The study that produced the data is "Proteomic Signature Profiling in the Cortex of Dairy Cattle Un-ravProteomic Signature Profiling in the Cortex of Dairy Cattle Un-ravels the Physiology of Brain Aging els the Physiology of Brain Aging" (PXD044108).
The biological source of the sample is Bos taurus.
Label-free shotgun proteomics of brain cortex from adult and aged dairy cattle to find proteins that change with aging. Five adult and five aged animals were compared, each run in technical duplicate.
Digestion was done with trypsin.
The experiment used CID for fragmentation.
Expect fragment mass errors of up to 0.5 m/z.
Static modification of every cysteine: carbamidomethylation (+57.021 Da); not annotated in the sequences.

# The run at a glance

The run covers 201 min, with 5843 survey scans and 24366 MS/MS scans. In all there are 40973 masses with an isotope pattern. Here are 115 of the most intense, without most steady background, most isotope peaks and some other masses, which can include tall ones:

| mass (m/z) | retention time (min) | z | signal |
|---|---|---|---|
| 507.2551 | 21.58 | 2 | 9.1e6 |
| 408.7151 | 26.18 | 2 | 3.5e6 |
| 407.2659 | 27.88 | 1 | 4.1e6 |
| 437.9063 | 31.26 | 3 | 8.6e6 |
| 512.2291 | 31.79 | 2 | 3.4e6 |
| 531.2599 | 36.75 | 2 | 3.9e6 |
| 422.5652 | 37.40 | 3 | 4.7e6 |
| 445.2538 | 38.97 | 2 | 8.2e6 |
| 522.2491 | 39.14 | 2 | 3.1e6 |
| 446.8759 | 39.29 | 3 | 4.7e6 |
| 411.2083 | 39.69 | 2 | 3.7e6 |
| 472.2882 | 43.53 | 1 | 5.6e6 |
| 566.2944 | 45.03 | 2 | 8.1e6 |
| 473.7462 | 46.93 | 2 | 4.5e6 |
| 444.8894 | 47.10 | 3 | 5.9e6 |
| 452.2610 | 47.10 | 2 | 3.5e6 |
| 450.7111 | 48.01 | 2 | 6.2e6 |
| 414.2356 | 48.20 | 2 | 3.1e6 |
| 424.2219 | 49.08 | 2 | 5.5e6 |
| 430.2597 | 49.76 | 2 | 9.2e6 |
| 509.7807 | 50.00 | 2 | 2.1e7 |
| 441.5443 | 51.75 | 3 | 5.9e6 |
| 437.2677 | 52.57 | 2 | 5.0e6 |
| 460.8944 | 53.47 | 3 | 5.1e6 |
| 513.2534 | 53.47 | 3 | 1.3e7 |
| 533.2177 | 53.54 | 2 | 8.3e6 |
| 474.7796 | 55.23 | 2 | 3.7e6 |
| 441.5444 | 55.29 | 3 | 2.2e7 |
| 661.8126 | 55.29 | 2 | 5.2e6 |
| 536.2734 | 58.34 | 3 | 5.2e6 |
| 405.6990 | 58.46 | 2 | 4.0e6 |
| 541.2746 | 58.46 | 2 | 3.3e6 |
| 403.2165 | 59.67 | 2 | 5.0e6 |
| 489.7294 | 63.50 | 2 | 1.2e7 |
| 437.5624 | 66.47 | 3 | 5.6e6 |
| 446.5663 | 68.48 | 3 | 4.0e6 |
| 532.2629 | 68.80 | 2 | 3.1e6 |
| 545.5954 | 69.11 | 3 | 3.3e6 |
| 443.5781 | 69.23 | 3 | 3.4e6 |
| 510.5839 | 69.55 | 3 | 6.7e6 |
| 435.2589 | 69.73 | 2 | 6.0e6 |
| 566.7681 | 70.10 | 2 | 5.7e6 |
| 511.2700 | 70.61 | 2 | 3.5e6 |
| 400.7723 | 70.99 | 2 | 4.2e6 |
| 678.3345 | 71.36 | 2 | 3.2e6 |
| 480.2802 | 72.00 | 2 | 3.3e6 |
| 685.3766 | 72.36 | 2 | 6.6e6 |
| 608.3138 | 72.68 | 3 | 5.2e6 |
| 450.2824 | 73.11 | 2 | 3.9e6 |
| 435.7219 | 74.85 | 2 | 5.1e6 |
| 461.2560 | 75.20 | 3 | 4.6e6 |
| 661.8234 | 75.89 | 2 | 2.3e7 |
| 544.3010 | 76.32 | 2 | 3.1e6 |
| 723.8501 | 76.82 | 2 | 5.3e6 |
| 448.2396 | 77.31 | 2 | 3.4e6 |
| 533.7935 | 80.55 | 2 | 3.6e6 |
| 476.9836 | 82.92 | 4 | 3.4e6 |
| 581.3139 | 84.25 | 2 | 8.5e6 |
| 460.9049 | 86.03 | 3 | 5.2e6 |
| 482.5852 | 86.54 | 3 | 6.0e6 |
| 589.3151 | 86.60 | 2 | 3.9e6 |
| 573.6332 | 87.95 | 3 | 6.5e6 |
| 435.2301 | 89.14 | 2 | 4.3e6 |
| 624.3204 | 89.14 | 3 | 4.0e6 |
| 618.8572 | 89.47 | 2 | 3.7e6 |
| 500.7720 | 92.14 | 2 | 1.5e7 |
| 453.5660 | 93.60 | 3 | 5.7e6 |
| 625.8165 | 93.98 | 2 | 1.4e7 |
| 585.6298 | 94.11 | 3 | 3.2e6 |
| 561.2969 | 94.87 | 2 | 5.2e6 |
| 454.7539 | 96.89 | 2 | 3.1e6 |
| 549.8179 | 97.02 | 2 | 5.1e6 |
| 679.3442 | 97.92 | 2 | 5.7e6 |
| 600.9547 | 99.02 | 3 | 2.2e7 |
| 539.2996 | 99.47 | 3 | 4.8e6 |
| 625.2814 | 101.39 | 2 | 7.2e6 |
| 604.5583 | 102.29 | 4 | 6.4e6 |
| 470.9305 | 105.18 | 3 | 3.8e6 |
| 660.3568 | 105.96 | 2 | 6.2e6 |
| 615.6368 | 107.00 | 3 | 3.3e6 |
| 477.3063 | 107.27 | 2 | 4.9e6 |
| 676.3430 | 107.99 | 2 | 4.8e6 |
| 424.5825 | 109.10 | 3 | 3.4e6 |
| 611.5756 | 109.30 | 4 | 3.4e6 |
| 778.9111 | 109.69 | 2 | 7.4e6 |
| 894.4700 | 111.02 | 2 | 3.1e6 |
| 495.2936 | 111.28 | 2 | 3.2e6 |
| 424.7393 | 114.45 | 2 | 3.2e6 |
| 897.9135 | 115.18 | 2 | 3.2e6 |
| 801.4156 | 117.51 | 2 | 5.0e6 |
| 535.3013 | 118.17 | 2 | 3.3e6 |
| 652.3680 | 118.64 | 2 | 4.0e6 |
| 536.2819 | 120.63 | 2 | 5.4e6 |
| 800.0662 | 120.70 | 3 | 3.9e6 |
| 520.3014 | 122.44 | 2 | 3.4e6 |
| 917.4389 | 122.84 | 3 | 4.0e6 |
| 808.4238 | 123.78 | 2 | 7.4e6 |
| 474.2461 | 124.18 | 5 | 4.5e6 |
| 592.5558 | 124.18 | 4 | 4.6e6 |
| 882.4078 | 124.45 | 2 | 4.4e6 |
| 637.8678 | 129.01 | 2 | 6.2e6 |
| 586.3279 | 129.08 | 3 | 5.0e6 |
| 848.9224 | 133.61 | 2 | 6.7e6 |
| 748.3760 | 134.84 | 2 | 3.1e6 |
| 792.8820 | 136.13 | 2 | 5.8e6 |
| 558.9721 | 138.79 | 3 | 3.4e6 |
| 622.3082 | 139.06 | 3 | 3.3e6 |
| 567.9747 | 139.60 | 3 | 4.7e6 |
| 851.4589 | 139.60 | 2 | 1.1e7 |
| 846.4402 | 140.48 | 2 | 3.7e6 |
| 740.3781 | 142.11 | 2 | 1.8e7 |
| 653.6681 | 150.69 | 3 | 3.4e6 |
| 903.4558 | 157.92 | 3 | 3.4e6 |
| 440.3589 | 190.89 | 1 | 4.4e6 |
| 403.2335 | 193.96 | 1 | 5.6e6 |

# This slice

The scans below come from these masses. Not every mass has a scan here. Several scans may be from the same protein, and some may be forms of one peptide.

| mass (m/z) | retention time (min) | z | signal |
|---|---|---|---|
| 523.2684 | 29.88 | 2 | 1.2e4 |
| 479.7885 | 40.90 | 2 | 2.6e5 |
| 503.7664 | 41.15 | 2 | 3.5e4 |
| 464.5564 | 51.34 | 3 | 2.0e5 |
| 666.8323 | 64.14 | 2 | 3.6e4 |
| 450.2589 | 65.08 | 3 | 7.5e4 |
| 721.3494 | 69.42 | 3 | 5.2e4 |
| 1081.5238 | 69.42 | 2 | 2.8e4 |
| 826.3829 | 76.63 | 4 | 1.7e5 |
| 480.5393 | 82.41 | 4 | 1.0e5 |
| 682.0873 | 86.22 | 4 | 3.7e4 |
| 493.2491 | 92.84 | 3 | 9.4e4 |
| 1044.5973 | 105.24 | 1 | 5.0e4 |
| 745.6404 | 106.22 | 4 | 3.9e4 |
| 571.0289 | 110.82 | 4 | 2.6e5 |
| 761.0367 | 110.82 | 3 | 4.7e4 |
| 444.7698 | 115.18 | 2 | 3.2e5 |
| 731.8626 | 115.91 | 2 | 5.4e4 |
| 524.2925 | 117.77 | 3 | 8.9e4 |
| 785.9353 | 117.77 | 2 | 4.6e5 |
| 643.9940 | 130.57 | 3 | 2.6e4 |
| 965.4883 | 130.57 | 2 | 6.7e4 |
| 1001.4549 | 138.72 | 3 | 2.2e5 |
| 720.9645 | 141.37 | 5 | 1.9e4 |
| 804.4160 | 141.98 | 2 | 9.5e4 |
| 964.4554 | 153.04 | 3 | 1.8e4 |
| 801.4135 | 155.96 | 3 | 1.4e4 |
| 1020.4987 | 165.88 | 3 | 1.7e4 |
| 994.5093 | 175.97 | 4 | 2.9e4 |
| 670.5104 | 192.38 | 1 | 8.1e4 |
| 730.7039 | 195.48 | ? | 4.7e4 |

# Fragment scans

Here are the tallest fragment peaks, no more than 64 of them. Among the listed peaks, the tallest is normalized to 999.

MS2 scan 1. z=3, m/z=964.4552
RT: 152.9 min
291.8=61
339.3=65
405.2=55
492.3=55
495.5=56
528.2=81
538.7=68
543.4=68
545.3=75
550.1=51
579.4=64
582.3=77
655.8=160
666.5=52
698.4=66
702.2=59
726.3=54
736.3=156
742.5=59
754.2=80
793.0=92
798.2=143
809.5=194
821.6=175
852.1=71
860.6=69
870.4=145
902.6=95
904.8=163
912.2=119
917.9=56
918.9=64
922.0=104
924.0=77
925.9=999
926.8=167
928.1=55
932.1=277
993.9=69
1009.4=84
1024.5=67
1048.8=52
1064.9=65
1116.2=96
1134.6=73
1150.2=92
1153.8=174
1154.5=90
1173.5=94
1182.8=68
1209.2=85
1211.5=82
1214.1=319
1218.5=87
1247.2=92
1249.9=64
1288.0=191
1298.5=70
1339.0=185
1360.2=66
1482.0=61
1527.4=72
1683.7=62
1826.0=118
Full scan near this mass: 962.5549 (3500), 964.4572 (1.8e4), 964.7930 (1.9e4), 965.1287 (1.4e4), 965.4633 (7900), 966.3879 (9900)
Explained peaks:
y5: 579.4
y21++: 1182.8
y25++: 1339.0
b6: 528.2
b9: 798.2
b13: 1298.5
b23++: 1214.1
b24++: 1249.9
y21-H2O++: 1173.5
y22-H2O++: 1209.2
y11-NH3 or y22++: 1218.5
Likeliest peptide: SQAAVAQAAEEEITQEEIDVLSNACSK (90%)

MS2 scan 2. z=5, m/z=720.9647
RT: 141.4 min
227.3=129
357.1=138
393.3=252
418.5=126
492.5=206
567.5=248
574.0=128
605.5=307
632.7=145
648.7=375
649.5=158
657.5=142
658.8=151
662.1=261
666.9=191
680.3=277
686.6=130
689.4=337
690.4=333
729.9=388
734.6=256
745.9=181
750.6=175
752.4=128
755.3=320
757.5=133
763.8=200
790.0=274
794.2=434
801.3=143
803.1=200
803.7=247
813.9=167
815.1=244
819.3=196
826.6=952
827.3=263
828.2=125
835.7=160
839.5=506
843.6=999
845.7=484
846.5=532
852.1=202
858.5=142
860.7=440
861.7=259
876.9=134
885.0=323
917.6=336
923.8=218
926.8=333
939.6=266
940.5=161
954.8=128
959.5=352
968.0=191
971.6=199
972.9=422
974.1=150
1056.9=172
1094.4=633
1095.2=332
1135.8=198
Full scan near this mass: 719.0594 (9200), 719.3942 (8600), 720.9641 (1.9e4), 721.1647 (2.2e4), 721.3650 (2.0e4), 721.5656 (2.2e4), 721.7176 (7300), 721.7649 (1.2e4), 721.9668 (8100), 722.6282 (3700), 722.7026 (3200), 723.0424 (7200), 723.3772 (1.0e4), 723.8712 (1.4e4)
Explained peaks:
y3: 393.3
y4: 492.5
y5: 605.5
y6: 734.6
y7: 835.7
y7++: 418.5
y8: 972.9
y9: 1135.8
y10++: 632.7
y13++: 803.1
y14++: 860.7
y18++: 1094.4
y18+++: 729.9
y19+++: 763.8
y21+++: 845.7
b5: 567.5
b8: 826.6
b9: 939.6
b12++: 657.5
b16++: 885.0
b19++: 1056.9
y8-H2O: 954.8
b9 isotope: 940.5
Likeliest peptide: ACVVHGSDLKDMTPEQLDDILKYHTEIVFAR (99%)

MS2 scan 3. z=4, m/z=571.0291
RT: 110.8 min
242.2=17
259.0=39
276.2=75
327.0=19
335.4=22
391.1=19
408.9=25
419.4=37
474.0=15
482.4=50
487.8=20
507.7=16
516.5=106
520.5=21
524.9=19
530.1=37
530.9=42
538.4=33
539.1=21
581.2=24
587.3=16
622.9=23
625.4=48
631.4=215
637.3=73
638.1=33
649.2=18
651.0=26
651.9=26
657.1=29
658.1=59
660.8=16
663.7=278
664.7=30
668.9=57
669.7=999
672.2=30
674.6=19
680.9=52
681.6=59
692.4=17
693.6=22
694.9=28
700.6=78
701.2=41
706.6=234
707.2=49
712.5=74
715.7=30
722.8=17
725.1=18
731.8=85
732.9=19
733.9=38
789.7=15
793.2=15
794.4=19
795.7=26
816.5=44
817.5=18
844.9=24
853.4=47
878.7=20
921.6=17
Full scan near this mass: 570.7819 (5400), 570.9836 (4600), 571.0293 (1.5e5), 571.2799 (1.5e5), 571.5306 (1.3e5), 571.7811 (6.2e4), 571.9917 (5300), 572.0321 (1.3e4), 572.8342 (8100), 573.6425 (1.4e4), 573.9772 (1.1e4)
Explained peaks:
y7: 816.5
y9++: 516.5
y12++: 680.9
y13++: 731.8
y14++: 795.7
y16+++: 631.4
b2: 276.2
y5-H2O: 538.4
y17-H2O+++ or y17-NH3+++: 663.7
y17+++ or y6: 669.7
y7 isotope: 817.5
Likeliest peptide: FQDWDKTSLENTFIHNTGK (99%)

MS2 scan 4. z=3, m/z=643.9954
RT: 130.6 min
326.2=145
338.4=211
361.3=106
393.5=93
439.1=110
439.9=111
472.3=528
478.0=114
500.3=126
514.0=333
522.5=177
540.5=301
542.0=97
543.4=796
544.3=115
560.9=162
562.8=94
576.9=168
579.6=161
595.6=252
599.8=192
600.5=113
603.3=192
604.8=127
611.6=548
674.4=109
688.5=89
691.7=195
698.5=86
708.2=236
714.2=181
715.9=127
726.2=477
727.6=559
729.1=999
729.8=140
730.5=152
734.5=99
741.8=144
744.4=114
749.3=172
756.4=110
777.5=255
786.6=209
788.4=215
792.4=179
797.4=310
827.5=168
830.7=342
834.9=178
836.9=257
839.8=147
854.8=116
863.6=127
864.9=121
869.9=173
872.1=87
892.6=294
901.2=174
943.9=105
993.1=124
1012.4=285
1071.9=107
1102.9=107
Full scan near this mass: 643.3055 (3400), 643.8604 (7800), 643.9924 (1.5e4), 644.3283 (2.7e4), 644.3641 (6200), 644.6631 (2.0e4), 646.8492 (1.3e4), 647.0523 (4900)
Explained peaks:
y7: 691.7
y14++: 786.6
b5: 472.3
b6: 603.3
b17++: 892.6
y7-NH3: 674.4
b11-H2O++: 611.6
y8 or b15++: 792.4
Likeliest peptide: DAATIMQPYFTSSGLVTK (99%)

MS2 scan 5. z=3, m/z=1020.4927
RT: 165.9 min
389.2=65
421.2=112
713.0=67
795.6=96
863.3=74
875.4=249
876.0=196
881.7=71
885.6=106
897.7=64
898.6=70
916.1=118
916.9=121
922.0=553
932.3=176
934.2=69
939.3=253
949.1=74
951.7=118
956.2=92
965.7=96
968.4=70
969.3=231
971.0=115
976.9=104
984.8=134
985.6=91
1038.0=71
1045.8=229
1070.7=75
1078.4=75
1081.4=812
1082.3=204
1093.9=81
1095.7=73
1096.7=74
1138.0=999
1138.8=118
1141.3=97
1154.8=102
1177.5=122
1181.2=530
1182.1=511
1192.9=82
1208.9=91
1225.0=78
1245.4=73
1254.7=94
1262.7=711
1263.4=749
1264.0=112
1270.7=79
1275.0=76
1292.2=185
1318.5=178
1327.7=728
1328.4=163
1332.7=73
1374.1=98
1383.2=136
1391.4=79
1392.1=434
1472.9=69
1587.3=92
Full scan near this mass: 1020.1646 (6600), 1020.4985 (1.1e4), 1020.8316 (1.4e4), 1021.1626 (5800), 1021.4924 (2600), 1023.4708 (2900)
Explained peaks:
y10: 1096.7
y13++: 713.0
y15++: 876.0
y19++: 1081.4
y20++: 1138.0
y21++: 1181.2
y22++: 1263.4
y23++: 1327.7
y23+++: 885.6
y24++: 1392.1
b7: 898.6
b8: 969.3
b12: 1472.9
b19++: 1141.3
y8-NH3: 863.3
y10-H2O: 1078.4
b3-NH3: 389.2
Likeliest peptide: NYQEYSLANIIYYSLKESTTSEQ(deam)SAR (80%); else NYQEYSLAN(deam)IIYYSLKESTTSEQSAR (5%); else none of these (15%)
The peaks do not settle the modification site.

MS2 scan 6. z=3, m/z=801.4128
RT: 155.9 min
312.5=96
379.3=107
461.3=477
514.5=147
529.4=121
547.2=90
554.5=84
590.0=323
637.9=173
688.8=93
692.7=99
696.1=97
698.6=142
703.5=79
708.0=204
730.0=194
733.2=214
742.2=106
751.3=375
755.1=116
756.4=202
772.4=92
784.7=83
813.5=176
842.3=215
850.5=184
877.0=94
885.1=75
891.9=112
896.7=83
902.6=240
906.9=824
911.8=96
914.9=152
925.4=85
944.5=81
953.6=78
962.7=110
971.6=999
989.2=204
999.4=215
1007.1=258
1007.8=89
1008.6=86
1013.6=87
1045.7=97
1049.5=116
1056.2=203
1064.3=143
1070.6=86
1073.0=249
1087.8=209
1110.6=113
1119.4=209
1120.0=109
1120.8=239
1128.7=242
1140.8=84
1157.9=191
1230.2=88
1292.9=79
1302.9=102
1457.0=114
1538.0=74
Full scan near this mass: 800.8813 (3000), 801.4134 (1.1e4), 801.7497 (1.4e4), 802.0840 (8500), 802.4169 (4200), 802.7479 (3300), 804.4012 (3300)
Explained peaks:
y4: 461.3
y5: 590.0
y6: 703.5
y8: 902.6
b6: 756.4
b7: 813.5
b11++: 637.9
b13++: 751.3
b15++: 850.5
b16++: 906.9
b17++: 971.6
b18++: 1007.1
b17-H2O++: 962.7
y10 or b20++: 1128.7
Likeliest peptide: RVQQMIGQMDSLLAQLEADQK (98%)

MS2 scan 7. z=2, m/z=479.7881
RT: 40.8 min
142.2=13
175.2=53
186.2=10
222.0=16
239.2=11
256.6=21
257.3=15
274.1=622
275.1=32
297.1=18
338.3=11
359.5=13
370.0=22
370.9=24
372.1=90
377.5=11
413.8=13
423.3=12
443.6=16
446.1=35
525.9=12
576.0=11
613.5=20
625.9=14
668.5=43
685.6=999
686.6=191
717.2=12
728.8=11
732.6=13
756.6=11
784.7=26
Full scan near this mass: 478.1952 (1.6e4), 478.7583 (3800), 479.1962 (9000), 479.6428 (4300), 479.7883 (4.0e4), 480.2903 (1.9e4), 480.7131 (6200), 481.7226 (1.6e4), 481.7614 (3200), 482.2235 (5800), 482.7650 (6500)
Explained peaks:
y1: 175.2
y2: 274.1
b6: 685.6
b7: 784.7
b6-NH3: 668.5
b6 isotope: 686.6
Likeliest peptide: EIKGKEVR (30%); else LKEQTLAR (25%); else none of these (45%)
More than one sequence is compatible with the scan.

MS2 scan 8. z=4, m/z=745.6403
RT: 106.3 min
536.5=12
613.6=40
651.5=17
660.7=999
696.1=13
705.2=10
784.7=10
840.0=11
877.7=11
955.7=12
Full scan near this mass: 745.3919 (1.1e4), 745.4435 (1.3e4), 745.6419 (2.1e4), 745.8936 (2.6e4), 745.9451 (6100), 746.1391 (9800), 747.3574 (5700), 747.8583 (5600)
Explained peaks:
y13++: 660.7
Likeliest peptide: SPGSPGVTGPSGKPGKPGDHGRPGPSGLKGEK (45%); else FCLQYGAALIYTSVKEEKNLDLLYK (15%); else none of these (40%)
More than one sequence is compatible with the scan.

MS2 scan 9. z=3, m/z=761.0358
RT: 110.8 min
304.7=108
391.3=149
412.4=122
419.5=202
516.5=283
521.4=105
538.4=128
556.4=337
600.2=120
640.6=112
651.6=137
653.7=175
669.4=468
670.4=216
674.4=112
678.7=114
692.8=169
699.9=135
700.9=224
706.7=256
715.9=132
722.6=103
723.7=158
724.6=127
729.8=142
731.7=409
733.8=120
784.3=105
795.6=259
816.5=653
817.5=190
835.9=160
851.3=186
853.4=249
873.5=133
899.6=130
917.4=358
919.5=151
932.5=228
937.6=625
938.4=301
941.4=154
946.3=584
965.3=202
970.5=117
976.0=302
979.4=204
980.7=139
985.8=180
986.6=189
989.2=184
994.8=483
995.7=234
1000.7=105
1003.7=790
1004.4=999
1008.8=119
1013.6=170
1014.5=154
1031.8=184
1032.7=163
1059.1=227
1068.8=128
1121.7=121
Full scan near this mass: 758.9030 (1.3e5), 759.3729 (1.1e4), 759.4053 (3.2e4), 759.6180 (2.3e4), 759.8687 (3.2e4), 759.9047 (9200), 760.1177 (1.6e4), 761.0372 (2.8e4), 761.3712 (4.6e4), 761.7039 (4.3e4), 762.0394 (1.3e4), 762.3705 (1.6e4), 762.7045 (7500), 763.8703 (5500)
Same neutral mass as scan 3, at another charge and at about the same time. Shared peaks include scan 3's y7, y9++, y13++ and y14++.
Explained peaks:
y5: 556.4
y6: 669.4
y7: 816.5
y8: 917.4
y9++: 516.5
y13++: 731.7
y14++: 795.6
y16++: 946.3
y17++: 1003.7
b3: 391.3
b9: 1121.7
b16++: 989.2
y4 or y11-H2O+++: 419.5
y6 isotope: 670.4
y7 isotope: 817.5
Likeliest peptide: FQDWDKTSLENTFIHNTGK (99%)

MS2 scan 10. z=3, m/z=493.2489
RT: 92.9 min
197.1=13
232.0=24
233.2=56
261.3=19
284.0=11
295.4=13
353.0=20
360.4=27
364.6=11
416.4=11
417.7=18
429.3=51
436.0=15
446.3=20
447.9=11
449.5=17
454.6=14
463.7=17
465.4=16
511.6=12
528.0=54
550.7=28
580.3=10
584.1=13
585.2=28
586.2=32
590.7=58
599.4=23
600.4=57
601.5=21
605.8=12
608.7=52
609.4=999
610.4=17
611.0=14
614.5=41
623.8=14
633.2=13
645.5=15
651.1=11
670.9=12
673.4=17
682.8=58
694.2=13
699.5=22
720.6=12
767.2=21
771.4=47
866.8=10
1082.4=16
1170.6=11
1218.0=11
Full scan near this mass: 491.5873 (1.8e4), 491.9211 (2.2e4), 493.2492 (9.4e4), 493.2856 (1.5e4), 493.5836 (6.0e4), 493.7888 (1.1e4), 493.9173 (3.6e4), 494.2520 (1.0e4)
Explained peaks:
y6++: 360.4
y9++: 528.0
y10++: 609.4
y11++: 682.8
y10-H2O++: 600.4
a2: 233.2
Likeliest peptide: LFYSTFATEDRK (40%); else MEEISLANLDTNK (25%); else none of these (35%)
More than one sequence is compatible with the scan.

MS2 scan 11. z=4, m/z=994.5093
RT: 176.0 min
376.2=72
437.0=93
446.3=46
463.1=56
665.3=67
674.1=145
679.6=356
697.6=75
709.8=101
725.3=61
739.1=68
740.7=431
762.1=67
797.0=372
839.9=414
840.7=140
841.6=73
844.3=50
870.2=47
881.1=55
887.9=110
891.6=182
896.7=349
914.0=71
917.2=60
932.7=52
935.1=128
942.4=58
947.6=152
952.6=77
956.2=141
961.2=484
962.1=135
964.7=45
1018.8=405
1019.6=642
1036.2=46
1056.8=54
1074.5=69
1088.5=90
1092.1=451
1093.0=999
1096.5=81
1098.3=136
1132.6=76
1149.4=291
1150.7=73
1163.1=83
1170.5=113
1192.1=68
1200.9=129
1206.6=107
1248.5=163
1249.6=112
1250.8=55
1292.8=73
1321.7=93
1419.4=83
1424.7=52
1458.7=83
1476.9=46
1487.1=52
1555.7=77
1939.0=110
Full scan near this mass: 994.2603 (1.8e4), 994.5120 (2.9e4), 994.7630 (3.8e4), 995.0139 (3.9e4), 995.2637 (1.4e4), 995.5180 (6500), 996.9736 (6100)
Explained peaks: -
Likeliest peptide: unassigned

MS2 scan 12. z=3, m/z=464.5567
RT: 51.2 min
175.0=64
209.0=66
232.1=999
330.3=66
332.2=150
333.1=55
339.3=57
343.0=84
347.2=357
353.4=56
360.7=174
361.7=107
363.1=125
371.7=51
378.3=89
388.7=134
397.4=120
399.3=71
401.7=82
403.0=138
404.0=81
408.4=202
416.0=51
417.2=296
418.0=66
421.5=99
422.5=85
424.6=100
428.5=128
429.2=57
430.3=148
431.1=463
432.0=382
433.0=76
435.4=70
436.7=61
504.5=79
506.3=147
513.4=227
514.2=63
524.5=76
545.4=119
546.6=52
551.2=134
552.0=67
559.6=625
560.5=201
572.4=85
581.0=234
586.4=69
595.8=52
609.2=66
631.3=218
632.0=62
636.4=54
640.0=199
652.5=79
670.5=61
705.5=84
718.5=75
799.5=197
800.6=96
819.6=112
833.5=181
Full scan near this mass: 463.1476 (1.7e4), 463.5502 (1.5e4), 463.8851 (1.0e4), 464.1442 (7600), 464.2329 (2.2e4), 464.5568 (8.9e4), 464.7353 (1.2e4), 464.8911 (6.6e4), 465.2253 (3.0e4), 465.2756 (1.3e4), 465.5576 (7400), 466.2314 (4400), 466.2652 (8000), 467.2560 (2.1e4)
Explained peaks:
y2: 232.1
y3: 347.2
y7++: 424.6
y10++: 640.0
b3: 430.3
b4: 545.4
b5: 705.5
b5++: 353.4
b6: 833.5
b6++: 417.2
b9++: 581.0
y3-NH3: 330.3
b6-H2O++: 408.4
y5 or y9++: 559.6
Likeliest peptide: LCRDCQVIDGR (99%)

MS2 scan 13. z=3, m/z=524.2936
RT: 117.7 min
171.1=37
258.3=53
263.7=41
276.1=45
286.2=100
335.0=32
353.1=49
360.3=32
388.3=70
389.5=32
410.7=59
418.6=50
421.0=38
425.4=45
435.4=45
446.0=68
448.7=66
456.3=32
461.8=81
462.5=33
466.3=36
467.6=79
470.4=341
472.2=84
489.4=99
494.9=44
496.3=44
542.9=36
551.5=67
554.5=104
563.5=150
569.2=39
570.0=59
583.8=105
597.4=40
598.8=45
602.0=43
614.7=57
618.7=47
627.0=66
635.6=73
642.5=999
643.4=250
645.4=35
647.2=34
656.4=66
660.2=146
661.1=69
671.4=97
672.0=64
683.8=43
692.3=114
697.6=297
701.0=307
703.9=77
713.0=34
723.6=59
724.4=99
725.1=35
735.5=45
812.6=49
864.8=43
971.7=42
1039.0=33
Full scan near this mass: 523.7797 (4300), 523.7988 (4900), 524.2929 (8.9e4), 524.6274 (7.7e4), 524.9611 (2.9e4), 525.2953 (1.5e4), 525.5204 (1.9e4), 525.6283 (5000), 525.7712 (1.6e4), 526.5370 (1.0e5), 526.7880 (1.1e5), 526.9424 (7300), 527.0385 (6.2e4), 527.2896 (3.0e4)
Explained peaks:
y4: 470.4
y5: 583.8
y6: 697.6
y7: 812.6
y10++: 563.5
y12++: 701.0
b2: 171.1
b12++: 656.4
b13++: 713.0
y8-H2O++: 461.8
y10-H2O++: 554.5
a5: 489.4
y12-H2O++ or y12-NH3++: 692.3
Likeliest peptide: AVFQANQDNLPILK (99%)

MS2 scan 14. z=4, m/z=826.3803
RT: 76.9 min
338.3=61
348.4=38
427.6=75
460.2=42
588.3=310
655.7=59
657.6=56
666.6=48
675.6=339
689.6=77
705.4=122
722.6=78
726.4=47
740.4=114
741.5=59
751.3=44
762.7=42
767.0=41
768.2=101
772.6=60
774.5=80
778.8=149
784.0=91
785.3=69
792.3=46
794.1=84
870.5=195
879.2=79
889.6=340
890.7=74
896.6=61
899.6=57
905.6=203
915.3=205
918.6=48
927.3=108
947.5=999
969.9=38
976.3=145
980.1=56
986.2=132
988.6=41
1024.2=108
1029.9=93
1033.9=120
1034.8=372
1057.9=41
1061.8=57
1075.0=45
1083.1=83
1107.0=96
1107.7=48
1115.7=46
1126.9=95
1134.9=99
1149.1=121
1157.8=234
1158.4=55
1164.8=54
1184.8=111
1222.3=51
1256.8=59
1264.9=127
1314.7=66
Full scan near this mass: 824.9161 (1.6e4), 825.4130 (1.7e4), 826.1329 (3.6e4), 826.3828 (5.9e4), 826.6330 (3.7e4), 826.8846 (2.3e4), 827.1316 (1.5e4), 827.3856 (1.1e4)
Explained peaks:
y5: 588.3
y6: 675.6
y7: 774.5
y8: 889.6
y9: 988.6
y22++: 1222.3
y27+++: 986.2
y28+++: 1034.8
b3: 348.4
b21++: 1158.4
b24++: 1314.7
b16-H2O++: 905.6
b21-H2O++: 1149.1
y8 isotope: 890.7
Likeliest peptide: AEFDPGQDTYQ(deam)HPPKDSSGQQVDVSPTSQR (25%); else AEFDPGQDTYQHPPKDSSGQ(deam)QVDVSPTSQR (15%); else AEFDPGQDTYQHPPKDSSGQQ(deam)VDVSPTSQR (15%); else AEFDPGQ(deam)DTYQHPPKDSSGQQVDVSPTSQR (15%); else none of these (30%)
The peaks do not settle the modification site.

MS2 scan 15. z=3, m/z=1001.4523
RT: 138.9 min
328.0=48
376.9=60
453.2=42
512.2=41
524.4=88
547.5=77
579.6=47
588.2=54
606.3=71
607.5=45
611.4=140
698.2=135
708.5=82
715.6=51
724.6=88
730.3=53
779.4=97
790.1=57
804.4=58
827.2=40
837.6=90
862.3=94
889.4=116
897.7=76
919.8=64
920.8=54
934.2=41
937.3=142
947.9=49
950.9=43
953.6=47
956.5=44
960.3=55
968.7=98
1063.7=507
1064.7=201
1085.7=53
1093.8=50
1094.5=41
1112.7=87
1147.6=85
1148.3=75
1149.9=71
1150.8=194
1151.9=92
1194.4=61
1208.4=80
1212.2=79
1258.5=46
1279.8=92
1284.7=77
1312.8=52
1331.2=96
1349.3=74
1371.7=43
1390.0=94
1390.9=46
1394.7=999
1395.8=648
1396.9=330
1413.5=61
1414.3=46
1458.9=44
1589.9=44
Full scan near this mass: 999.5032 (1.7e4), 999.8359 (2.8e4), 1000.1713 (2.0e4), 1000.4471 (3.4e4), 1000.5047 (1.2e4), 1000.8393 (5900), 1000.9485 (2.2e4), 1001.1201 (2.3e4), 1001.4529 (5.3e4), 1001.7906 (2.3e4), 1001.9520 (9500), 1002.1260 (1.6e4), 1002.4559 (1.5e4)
Explained peaks:
y5: 708.5
y6: 779.4
y9++: 547.5
y10: 1208.4
y11: 1279.8
y13: 1589.9
b9: 1085.7
b11: 1284.7
b14++: 862.3
b15++: 897.7
b20++: 1147.6
b21++: 1212.2
b12-H2O: 1394.7
b12-H2O++: 698.2
b12-H2O isotope: 1395.8
Likeliest peptide: RQDLEDSLQAQQYFADANEAESWMR at M+1 (30%); else RQDLEDSLQAQQ(deam)YFADANEAESWMR (25%); else RQDLEDSLQAQ(deam)QYFADANEAESWMR (5%); else none of these (40%)

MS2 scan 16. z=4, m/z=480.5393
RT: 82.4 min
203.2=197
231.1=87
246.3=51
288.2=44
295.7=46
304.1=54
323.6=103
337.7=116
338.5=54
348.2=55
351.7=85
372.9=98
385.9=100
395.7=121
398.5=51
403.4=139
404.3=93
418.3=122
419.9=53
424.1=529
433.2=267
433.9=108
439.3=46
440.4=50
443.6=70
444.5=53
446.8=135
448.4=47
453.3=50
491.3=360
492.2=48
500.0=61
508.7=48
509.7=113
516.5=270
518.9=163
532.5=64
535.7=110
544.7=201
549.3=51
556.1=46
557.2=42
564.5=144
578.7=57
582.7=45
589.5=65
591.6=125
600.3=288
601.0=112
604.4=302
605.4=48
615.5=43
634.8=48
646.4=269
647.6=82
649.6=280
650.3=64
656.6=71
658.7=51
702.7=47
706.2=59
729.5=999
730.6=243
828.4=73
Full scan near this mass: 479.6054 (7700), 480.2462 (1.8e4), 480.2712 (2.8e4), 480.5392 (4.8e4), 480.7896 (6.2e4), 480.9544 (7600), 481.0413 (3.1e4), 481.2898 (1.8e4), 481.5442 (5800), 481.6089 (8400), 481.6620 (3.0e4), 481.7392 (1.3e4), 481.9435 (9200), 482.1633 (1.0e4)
Explained peaks:
y5: 491.3
y6: 604.4
y11++: 535.7
y12++: 600.3
y16+++: 564.5
y2-NH3: 231.1
b3-H2O: 348.2
b12-H2O++: 649.6
y5 isotope: 492.2
y6 isotope: 605.4
Likeliest peptide: EVHKLIEGKAPIISGVTK (99%)

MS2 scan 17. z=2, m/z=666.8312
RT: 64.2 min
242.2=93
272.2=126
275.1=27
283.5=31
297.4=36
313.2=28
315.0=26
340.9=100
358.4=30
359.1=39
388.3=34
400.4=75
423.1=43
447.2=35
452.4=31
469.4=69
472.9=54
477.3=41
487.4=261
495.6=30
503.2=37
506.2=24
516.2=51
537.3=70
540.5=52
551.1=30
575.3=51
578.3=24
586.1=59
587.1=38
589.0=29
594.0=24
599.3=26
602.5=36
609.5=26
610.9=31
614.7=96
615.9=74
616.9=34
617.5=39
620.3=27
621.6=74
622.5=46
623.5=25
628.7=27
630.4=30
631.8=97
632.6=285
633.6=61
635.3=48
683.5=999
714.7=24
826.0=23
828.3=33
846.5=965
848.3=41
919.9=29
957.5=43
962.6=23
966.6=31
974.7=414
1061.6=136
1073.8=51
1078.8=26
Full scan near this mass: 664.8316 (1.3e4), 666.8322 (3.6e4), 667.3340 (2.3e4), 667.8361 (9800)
Explained peaks:
y2: 272.2
y3: 400.4
y6: 683.5
y7: 846.5
y8: 974.7
b10: 1061.6
b3-H2O: 242.2
b5 or y4: 487.4
Likeliest peptide: DGSVQYPVSQPR (99%)

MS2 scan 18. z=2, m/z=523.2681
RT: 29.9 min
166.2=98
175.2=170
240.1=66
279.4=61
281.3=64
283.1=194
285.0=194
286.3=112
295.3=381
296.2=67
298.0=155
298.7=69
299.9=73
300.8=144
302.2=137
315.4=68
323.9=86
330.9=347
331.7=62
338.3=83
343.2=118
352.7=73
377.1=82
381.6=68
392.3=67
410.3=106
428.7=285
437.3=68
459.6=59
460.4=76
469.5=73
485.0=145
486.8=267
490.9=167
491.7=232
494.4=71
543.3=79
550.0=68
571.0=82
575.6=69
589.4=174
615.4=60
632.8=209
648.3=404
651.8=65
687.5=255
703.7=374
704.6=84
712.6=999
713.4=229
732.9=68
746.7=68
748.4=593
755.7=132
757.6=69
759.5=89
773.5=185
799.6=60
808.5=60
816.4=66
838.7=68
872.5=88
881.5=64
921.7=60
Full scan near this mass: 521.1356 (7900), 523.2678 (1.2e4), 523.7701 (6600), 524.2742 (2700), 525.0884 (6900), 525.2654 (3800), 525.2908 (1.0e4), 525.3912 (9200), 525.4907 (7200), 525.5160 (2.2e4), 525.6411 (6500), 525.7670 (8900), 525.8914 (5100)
Explained peaks: -
Likeliest peptide: not identified

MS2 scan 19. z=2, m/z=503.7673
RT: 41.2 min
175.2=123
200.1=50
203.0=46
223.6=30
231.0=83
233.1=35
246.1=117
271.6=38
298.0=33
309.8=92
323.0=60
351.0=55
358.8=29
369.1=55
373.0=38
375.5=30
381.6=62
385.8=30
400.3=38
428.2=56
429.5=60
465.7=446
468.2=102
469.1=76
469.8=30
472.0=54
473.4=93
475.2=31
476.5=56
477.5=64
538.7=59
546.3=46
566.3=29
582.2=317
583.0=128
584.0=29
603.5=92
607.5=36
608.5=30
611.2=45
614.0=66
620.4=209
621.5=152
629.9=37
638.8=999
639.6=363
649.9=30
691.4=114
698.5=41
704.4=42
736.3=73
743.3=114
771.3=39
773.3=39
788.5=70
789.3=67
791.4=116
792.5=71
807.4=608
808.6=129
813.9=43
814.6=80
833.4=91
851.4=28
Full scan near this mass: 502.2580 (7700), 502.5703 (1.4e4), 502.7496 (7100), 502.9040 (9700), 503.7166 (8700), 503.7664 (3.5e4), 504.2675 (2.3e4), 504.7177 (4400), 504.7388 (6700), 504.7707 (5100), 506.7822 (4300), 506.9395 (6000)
Explained peaks:
y6: 736.3
y7: 807.4
y8++: 468.2
b2: 200.1
b4: 400.3
b7: 773.3
y7 isotope: 808.6
Likeliest peptide: AKAEEMLSK (45%); else none of these (55%)

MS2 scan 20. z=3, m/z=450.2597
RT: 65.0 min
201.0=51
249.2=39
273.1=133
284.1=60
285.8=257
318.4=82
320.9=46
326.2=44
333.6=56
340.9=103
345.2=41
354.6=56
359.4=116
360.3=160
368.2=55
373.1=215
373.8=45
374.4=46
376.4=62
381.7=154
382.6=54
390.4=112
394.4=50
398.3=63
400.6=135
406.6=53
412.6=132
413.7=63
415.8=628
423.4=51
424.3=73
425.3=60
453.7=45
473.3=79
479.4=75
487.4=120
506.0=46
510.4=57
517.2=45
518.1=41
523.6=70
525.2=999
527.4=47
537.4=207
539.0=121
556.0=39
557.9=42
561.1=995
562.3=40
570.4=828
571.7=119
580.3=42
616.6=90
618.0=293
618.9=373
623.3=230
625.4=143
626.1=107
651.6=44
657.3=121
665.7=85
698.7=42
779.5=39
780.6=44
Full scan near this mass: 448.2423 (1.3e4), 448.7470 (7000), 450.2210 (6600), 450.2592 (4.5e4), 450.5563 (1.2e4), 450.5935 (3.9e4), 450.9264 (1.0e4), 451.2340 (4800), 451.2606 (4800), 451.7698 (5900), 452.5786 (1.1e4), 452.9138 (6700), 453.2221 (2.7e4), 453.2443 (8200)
Explained peaks:
y3: 360.3
y4: 473.3
y5: 570.4
y5++: 285.8
y7++: 398.3
y9++: 525.2
y10++: 618.0
y10+++: 412.6
b5++: 326.2
b6: 779.5
b6++: 390.4
a2: 273.1
Likeliest peptide: NWRPPQPIKGR (99%)

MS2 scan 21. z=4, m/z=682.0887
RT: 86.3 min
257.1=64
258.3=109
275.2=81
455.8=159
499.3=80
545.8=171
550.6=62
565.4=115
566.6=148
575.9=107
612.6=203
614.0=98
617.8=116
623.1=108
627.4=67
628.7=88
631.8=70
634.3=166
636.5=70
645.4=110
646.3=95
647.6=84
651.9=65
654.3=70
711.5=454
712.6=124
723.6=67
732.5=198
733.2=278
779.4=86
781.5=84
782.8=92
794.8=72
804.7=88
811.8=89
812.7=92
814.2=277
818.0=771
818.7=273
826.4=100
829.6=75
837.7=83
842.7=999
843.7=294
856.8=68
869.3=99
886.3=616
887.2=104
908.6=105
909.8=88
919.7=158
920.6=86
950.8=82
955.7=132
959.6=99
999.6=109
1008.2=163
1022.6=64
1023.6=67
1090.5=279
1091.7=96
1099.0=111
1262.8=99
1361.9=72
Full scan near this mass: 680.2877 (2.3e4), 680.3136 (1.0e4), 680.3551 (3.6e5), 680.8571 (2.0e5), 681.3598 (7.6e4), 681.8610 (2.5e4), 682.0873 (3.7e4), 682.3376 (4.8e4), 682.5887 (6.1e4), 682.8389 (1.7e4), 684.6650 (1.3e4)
Explained peaks:
y2: 275.2
y5: 654.3
y7: 782.8
y8: 919.7
y13++: 732.5
y14++: 814.2
y15++: 842.7
y16++: 886.3
y17++: 950.8
b5: 499.3
b6: 612.6
b8: 826.4
b9: 955.7
b11++: 550.6
b12: 1262.8
b12++: 631.8
b13: 1361.9
b23+++: 818.0
y2-NH3: 258.3
y5-H2O: 636.5
y13-H2O++: 723.6
b12-H2O++: 623.1
y17+++ or y11++: 634.3
y6 or b7: 711.5
y18++ or b19++: 1008.2
y8 isotope: 920.6
Likeliest peptide: AGRVDLVDESGYVPGYKHAGTYDQK (99%)

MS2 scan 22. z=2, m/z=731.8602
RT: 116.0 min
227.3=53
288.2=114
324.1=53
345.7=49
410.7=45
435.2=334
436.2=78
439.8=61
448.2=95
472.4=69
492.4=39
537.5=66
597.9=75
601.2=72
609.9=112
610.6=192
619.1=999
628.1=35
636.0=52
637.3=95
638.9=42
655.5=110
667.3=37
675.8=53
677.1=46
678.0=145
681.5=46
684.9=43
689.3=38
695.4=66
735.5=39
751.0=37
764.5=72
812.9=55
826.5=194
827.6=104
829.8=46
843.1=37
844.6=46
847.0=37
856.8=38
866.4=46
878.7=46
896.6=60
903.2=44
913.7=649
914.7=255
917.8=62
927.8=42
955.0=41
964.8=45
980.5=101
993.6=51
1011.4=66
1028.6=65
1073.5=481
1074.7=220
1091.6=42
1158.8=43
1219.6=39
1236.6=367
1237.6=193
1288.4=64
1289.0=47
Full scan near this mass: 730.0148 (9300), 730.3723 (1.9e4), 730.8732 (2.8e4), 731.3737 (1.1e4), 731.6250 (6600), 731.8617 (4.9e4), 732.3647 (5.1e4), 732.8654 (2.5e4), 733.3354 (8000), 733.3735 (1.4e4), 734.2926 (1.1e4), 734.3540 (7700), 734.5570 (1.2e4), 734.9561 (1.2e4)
Explained peaks:
y2: 288.2
y3: 435.2
y5: 655.5
y7: 826.5
y8: 913.7
y9: 1073.5
y10: 1236.6
y10++: 619.1
b2: 227.3
b5: 637.3
b9: 1028.6
y6-NH3: 695.4
y8-H2O++: 448.2
y10-NH3: 1219.6
y10-H2O++: 609.9
b9-NH3: 1011.4
y3 isotope: 436.2
y7 isotope: 827.6
y8 isotope: 914.7
y9 isotope: 1074.7
y10 isotope: 1237.6
Likeliest peptide: LLYCSNGGYFLR (99%)

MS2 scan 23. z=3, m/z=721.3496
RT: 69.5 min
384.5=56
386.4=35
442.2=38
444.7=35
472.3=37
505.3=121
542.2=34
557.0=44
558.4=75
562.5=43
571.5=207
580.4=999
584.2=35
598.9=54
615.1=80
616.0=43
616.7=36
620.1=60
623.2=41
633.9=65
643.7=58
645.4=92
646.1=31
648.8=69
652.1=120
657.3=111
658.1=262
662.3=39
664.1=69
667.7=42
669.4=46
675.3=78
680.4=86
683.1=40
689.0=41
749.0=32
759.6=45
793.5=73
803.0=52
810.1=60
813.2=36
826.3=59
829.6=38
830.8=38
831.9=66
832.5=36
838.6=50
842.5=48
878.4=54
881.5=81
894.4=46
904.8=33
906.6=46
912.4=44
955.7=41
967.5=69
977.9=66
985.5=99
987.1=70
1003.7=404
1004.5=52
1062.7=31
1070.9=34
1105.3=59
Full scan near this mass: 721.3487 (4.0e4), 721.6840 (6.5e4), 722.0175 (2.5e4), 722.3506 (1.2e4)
Explained peaks:
y4: 386.4
y6: 558.4
y7: 645.4
y11: 1062.7
y12++: 580.4
y14++: 680.4
b10: 1003.7
b13++: 652.1
y12-H2O++: 571.5
b10-H2O: 985.5
b10 isotope: 1004.5
Likeliest peptide: ATPGMEESTVPTTQSSATPAAK (90%)

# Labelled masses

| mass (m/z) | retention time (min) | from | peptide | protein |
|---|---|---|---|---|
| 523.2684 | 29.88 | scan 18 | unassigned | - |
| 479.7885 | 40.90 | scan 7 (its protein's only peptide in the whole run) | EIKGKEVR (only a guess) | ANKRD11, if the peptide is right (rests on one peptide) |
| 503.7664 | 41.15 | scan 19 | AKAEEMLSK (only a guess) | GRB2, if the peptide is right |
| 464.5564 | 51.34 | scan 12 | LCRDCQVIDGR | TPPP |
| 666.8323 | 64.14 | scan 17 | DGSVQYPVSQPR | HAPLN4 |
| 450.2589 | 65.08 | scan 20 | NWRPPQPIKGR | CA3 |
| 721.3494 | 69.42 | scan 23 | ATPGMEESTVPTTQSSATPAAK | CAMKV |
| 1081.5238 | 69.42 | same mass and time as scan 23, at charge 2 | ATPGMEESTVPTTQSSATPAAK | CAMKV |
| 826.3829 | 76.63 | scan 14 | AEFDPGQDTYQ(deam)HPPKDSSGQQVDVSPTSQR (only a guess) | ACO2, if the peptide is right |
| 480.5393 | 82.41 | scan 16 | EVHKLIEGKAPIISGVTK | TPPP |
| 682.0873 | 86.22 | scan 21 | AGRVDLVDESGYVPGYKHAGTYDQK | TPPP |
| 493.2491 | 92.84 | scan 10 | LFYSTFATEDRK (only a guess) | ECHS1, if the peptide is right |
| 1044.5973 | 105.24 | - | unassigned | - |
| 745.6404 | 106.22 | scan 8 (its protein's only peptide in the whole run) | SPGSPGVTGPSGKPGKPGDHGRPGPSGLKGEK (only a guess) | COL12A1, if the peptide is right (rests on one peptide) |
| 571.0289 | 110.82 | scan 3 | FQDWDKTSLENTFIHNTGK | PTPRZ1 |
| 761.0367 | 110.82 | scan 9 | FQDWDKTSLENTFIHNTGK | PTPRZ1 |
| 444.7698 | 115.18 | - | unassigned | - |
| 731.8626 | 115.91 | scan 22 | LLYCSNGGYFLR | FGF1 |
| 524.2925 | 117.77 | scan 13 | AVFQANQDNLPILK | ATP1A1 |
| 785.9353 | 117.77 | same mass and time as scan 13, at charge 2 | AVFQANQDNLPILK | ATP1A1 |
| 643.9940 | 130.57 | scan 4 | DAATIMQPYFTSSGLVTK | DYNC1H1 |
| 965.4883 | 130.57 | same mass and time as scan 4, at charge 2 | DAATIMQPYFTSSGLVTK | DYNC1H1 |
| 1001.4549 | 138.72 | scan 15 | RQDLEDSLQAQQYFADANEAESWMR at M+1 (only a guess) | SPTAN1, if the peptide is right |
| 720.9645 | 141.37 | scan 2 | ACVVHGSDLKDMTPEQLDDILKYHTEIVFAR | ATP1A1 |
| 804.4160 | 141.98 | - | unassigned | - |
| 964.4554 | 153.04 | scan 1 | SQAAVAQAAEEEITQEEIDVLSNACSK | a variant or close relative of LETM1 |
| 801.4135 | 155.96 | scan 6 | RVQQMIGQMDSLLAQLEADQK | LETM1 |
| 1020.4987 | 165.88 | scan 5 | NYQEYSLANIIYYSLKESTTSEQ(deam)SAR (site uncertain) | ATP5F1C |
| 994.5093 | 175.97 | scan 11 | unassigned | - |
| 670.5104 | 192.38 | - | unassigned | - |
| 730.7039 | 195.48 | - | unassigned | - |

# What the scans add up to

- Scans 1 and 6: 2 peptides of Mitochondrial proton/calcium exchanger protein (LETM1, Q0VCA3) or of its close relatives.
- Scans 2 and 13: 2 peptides of Sodium/potassium-transporting ATPase subunit alpha-1 (ATP1A1, Q08DA1). These scans cover residues 429-442 and 660-690 of its 1021 residues.
- Scans 12, 16 and 21: 3 peptides of Tubulin polymerization-promoting protein (TPPP, Q27957). These scans cover residues 78-88, 138-155 and 189-213 of its 218 residues.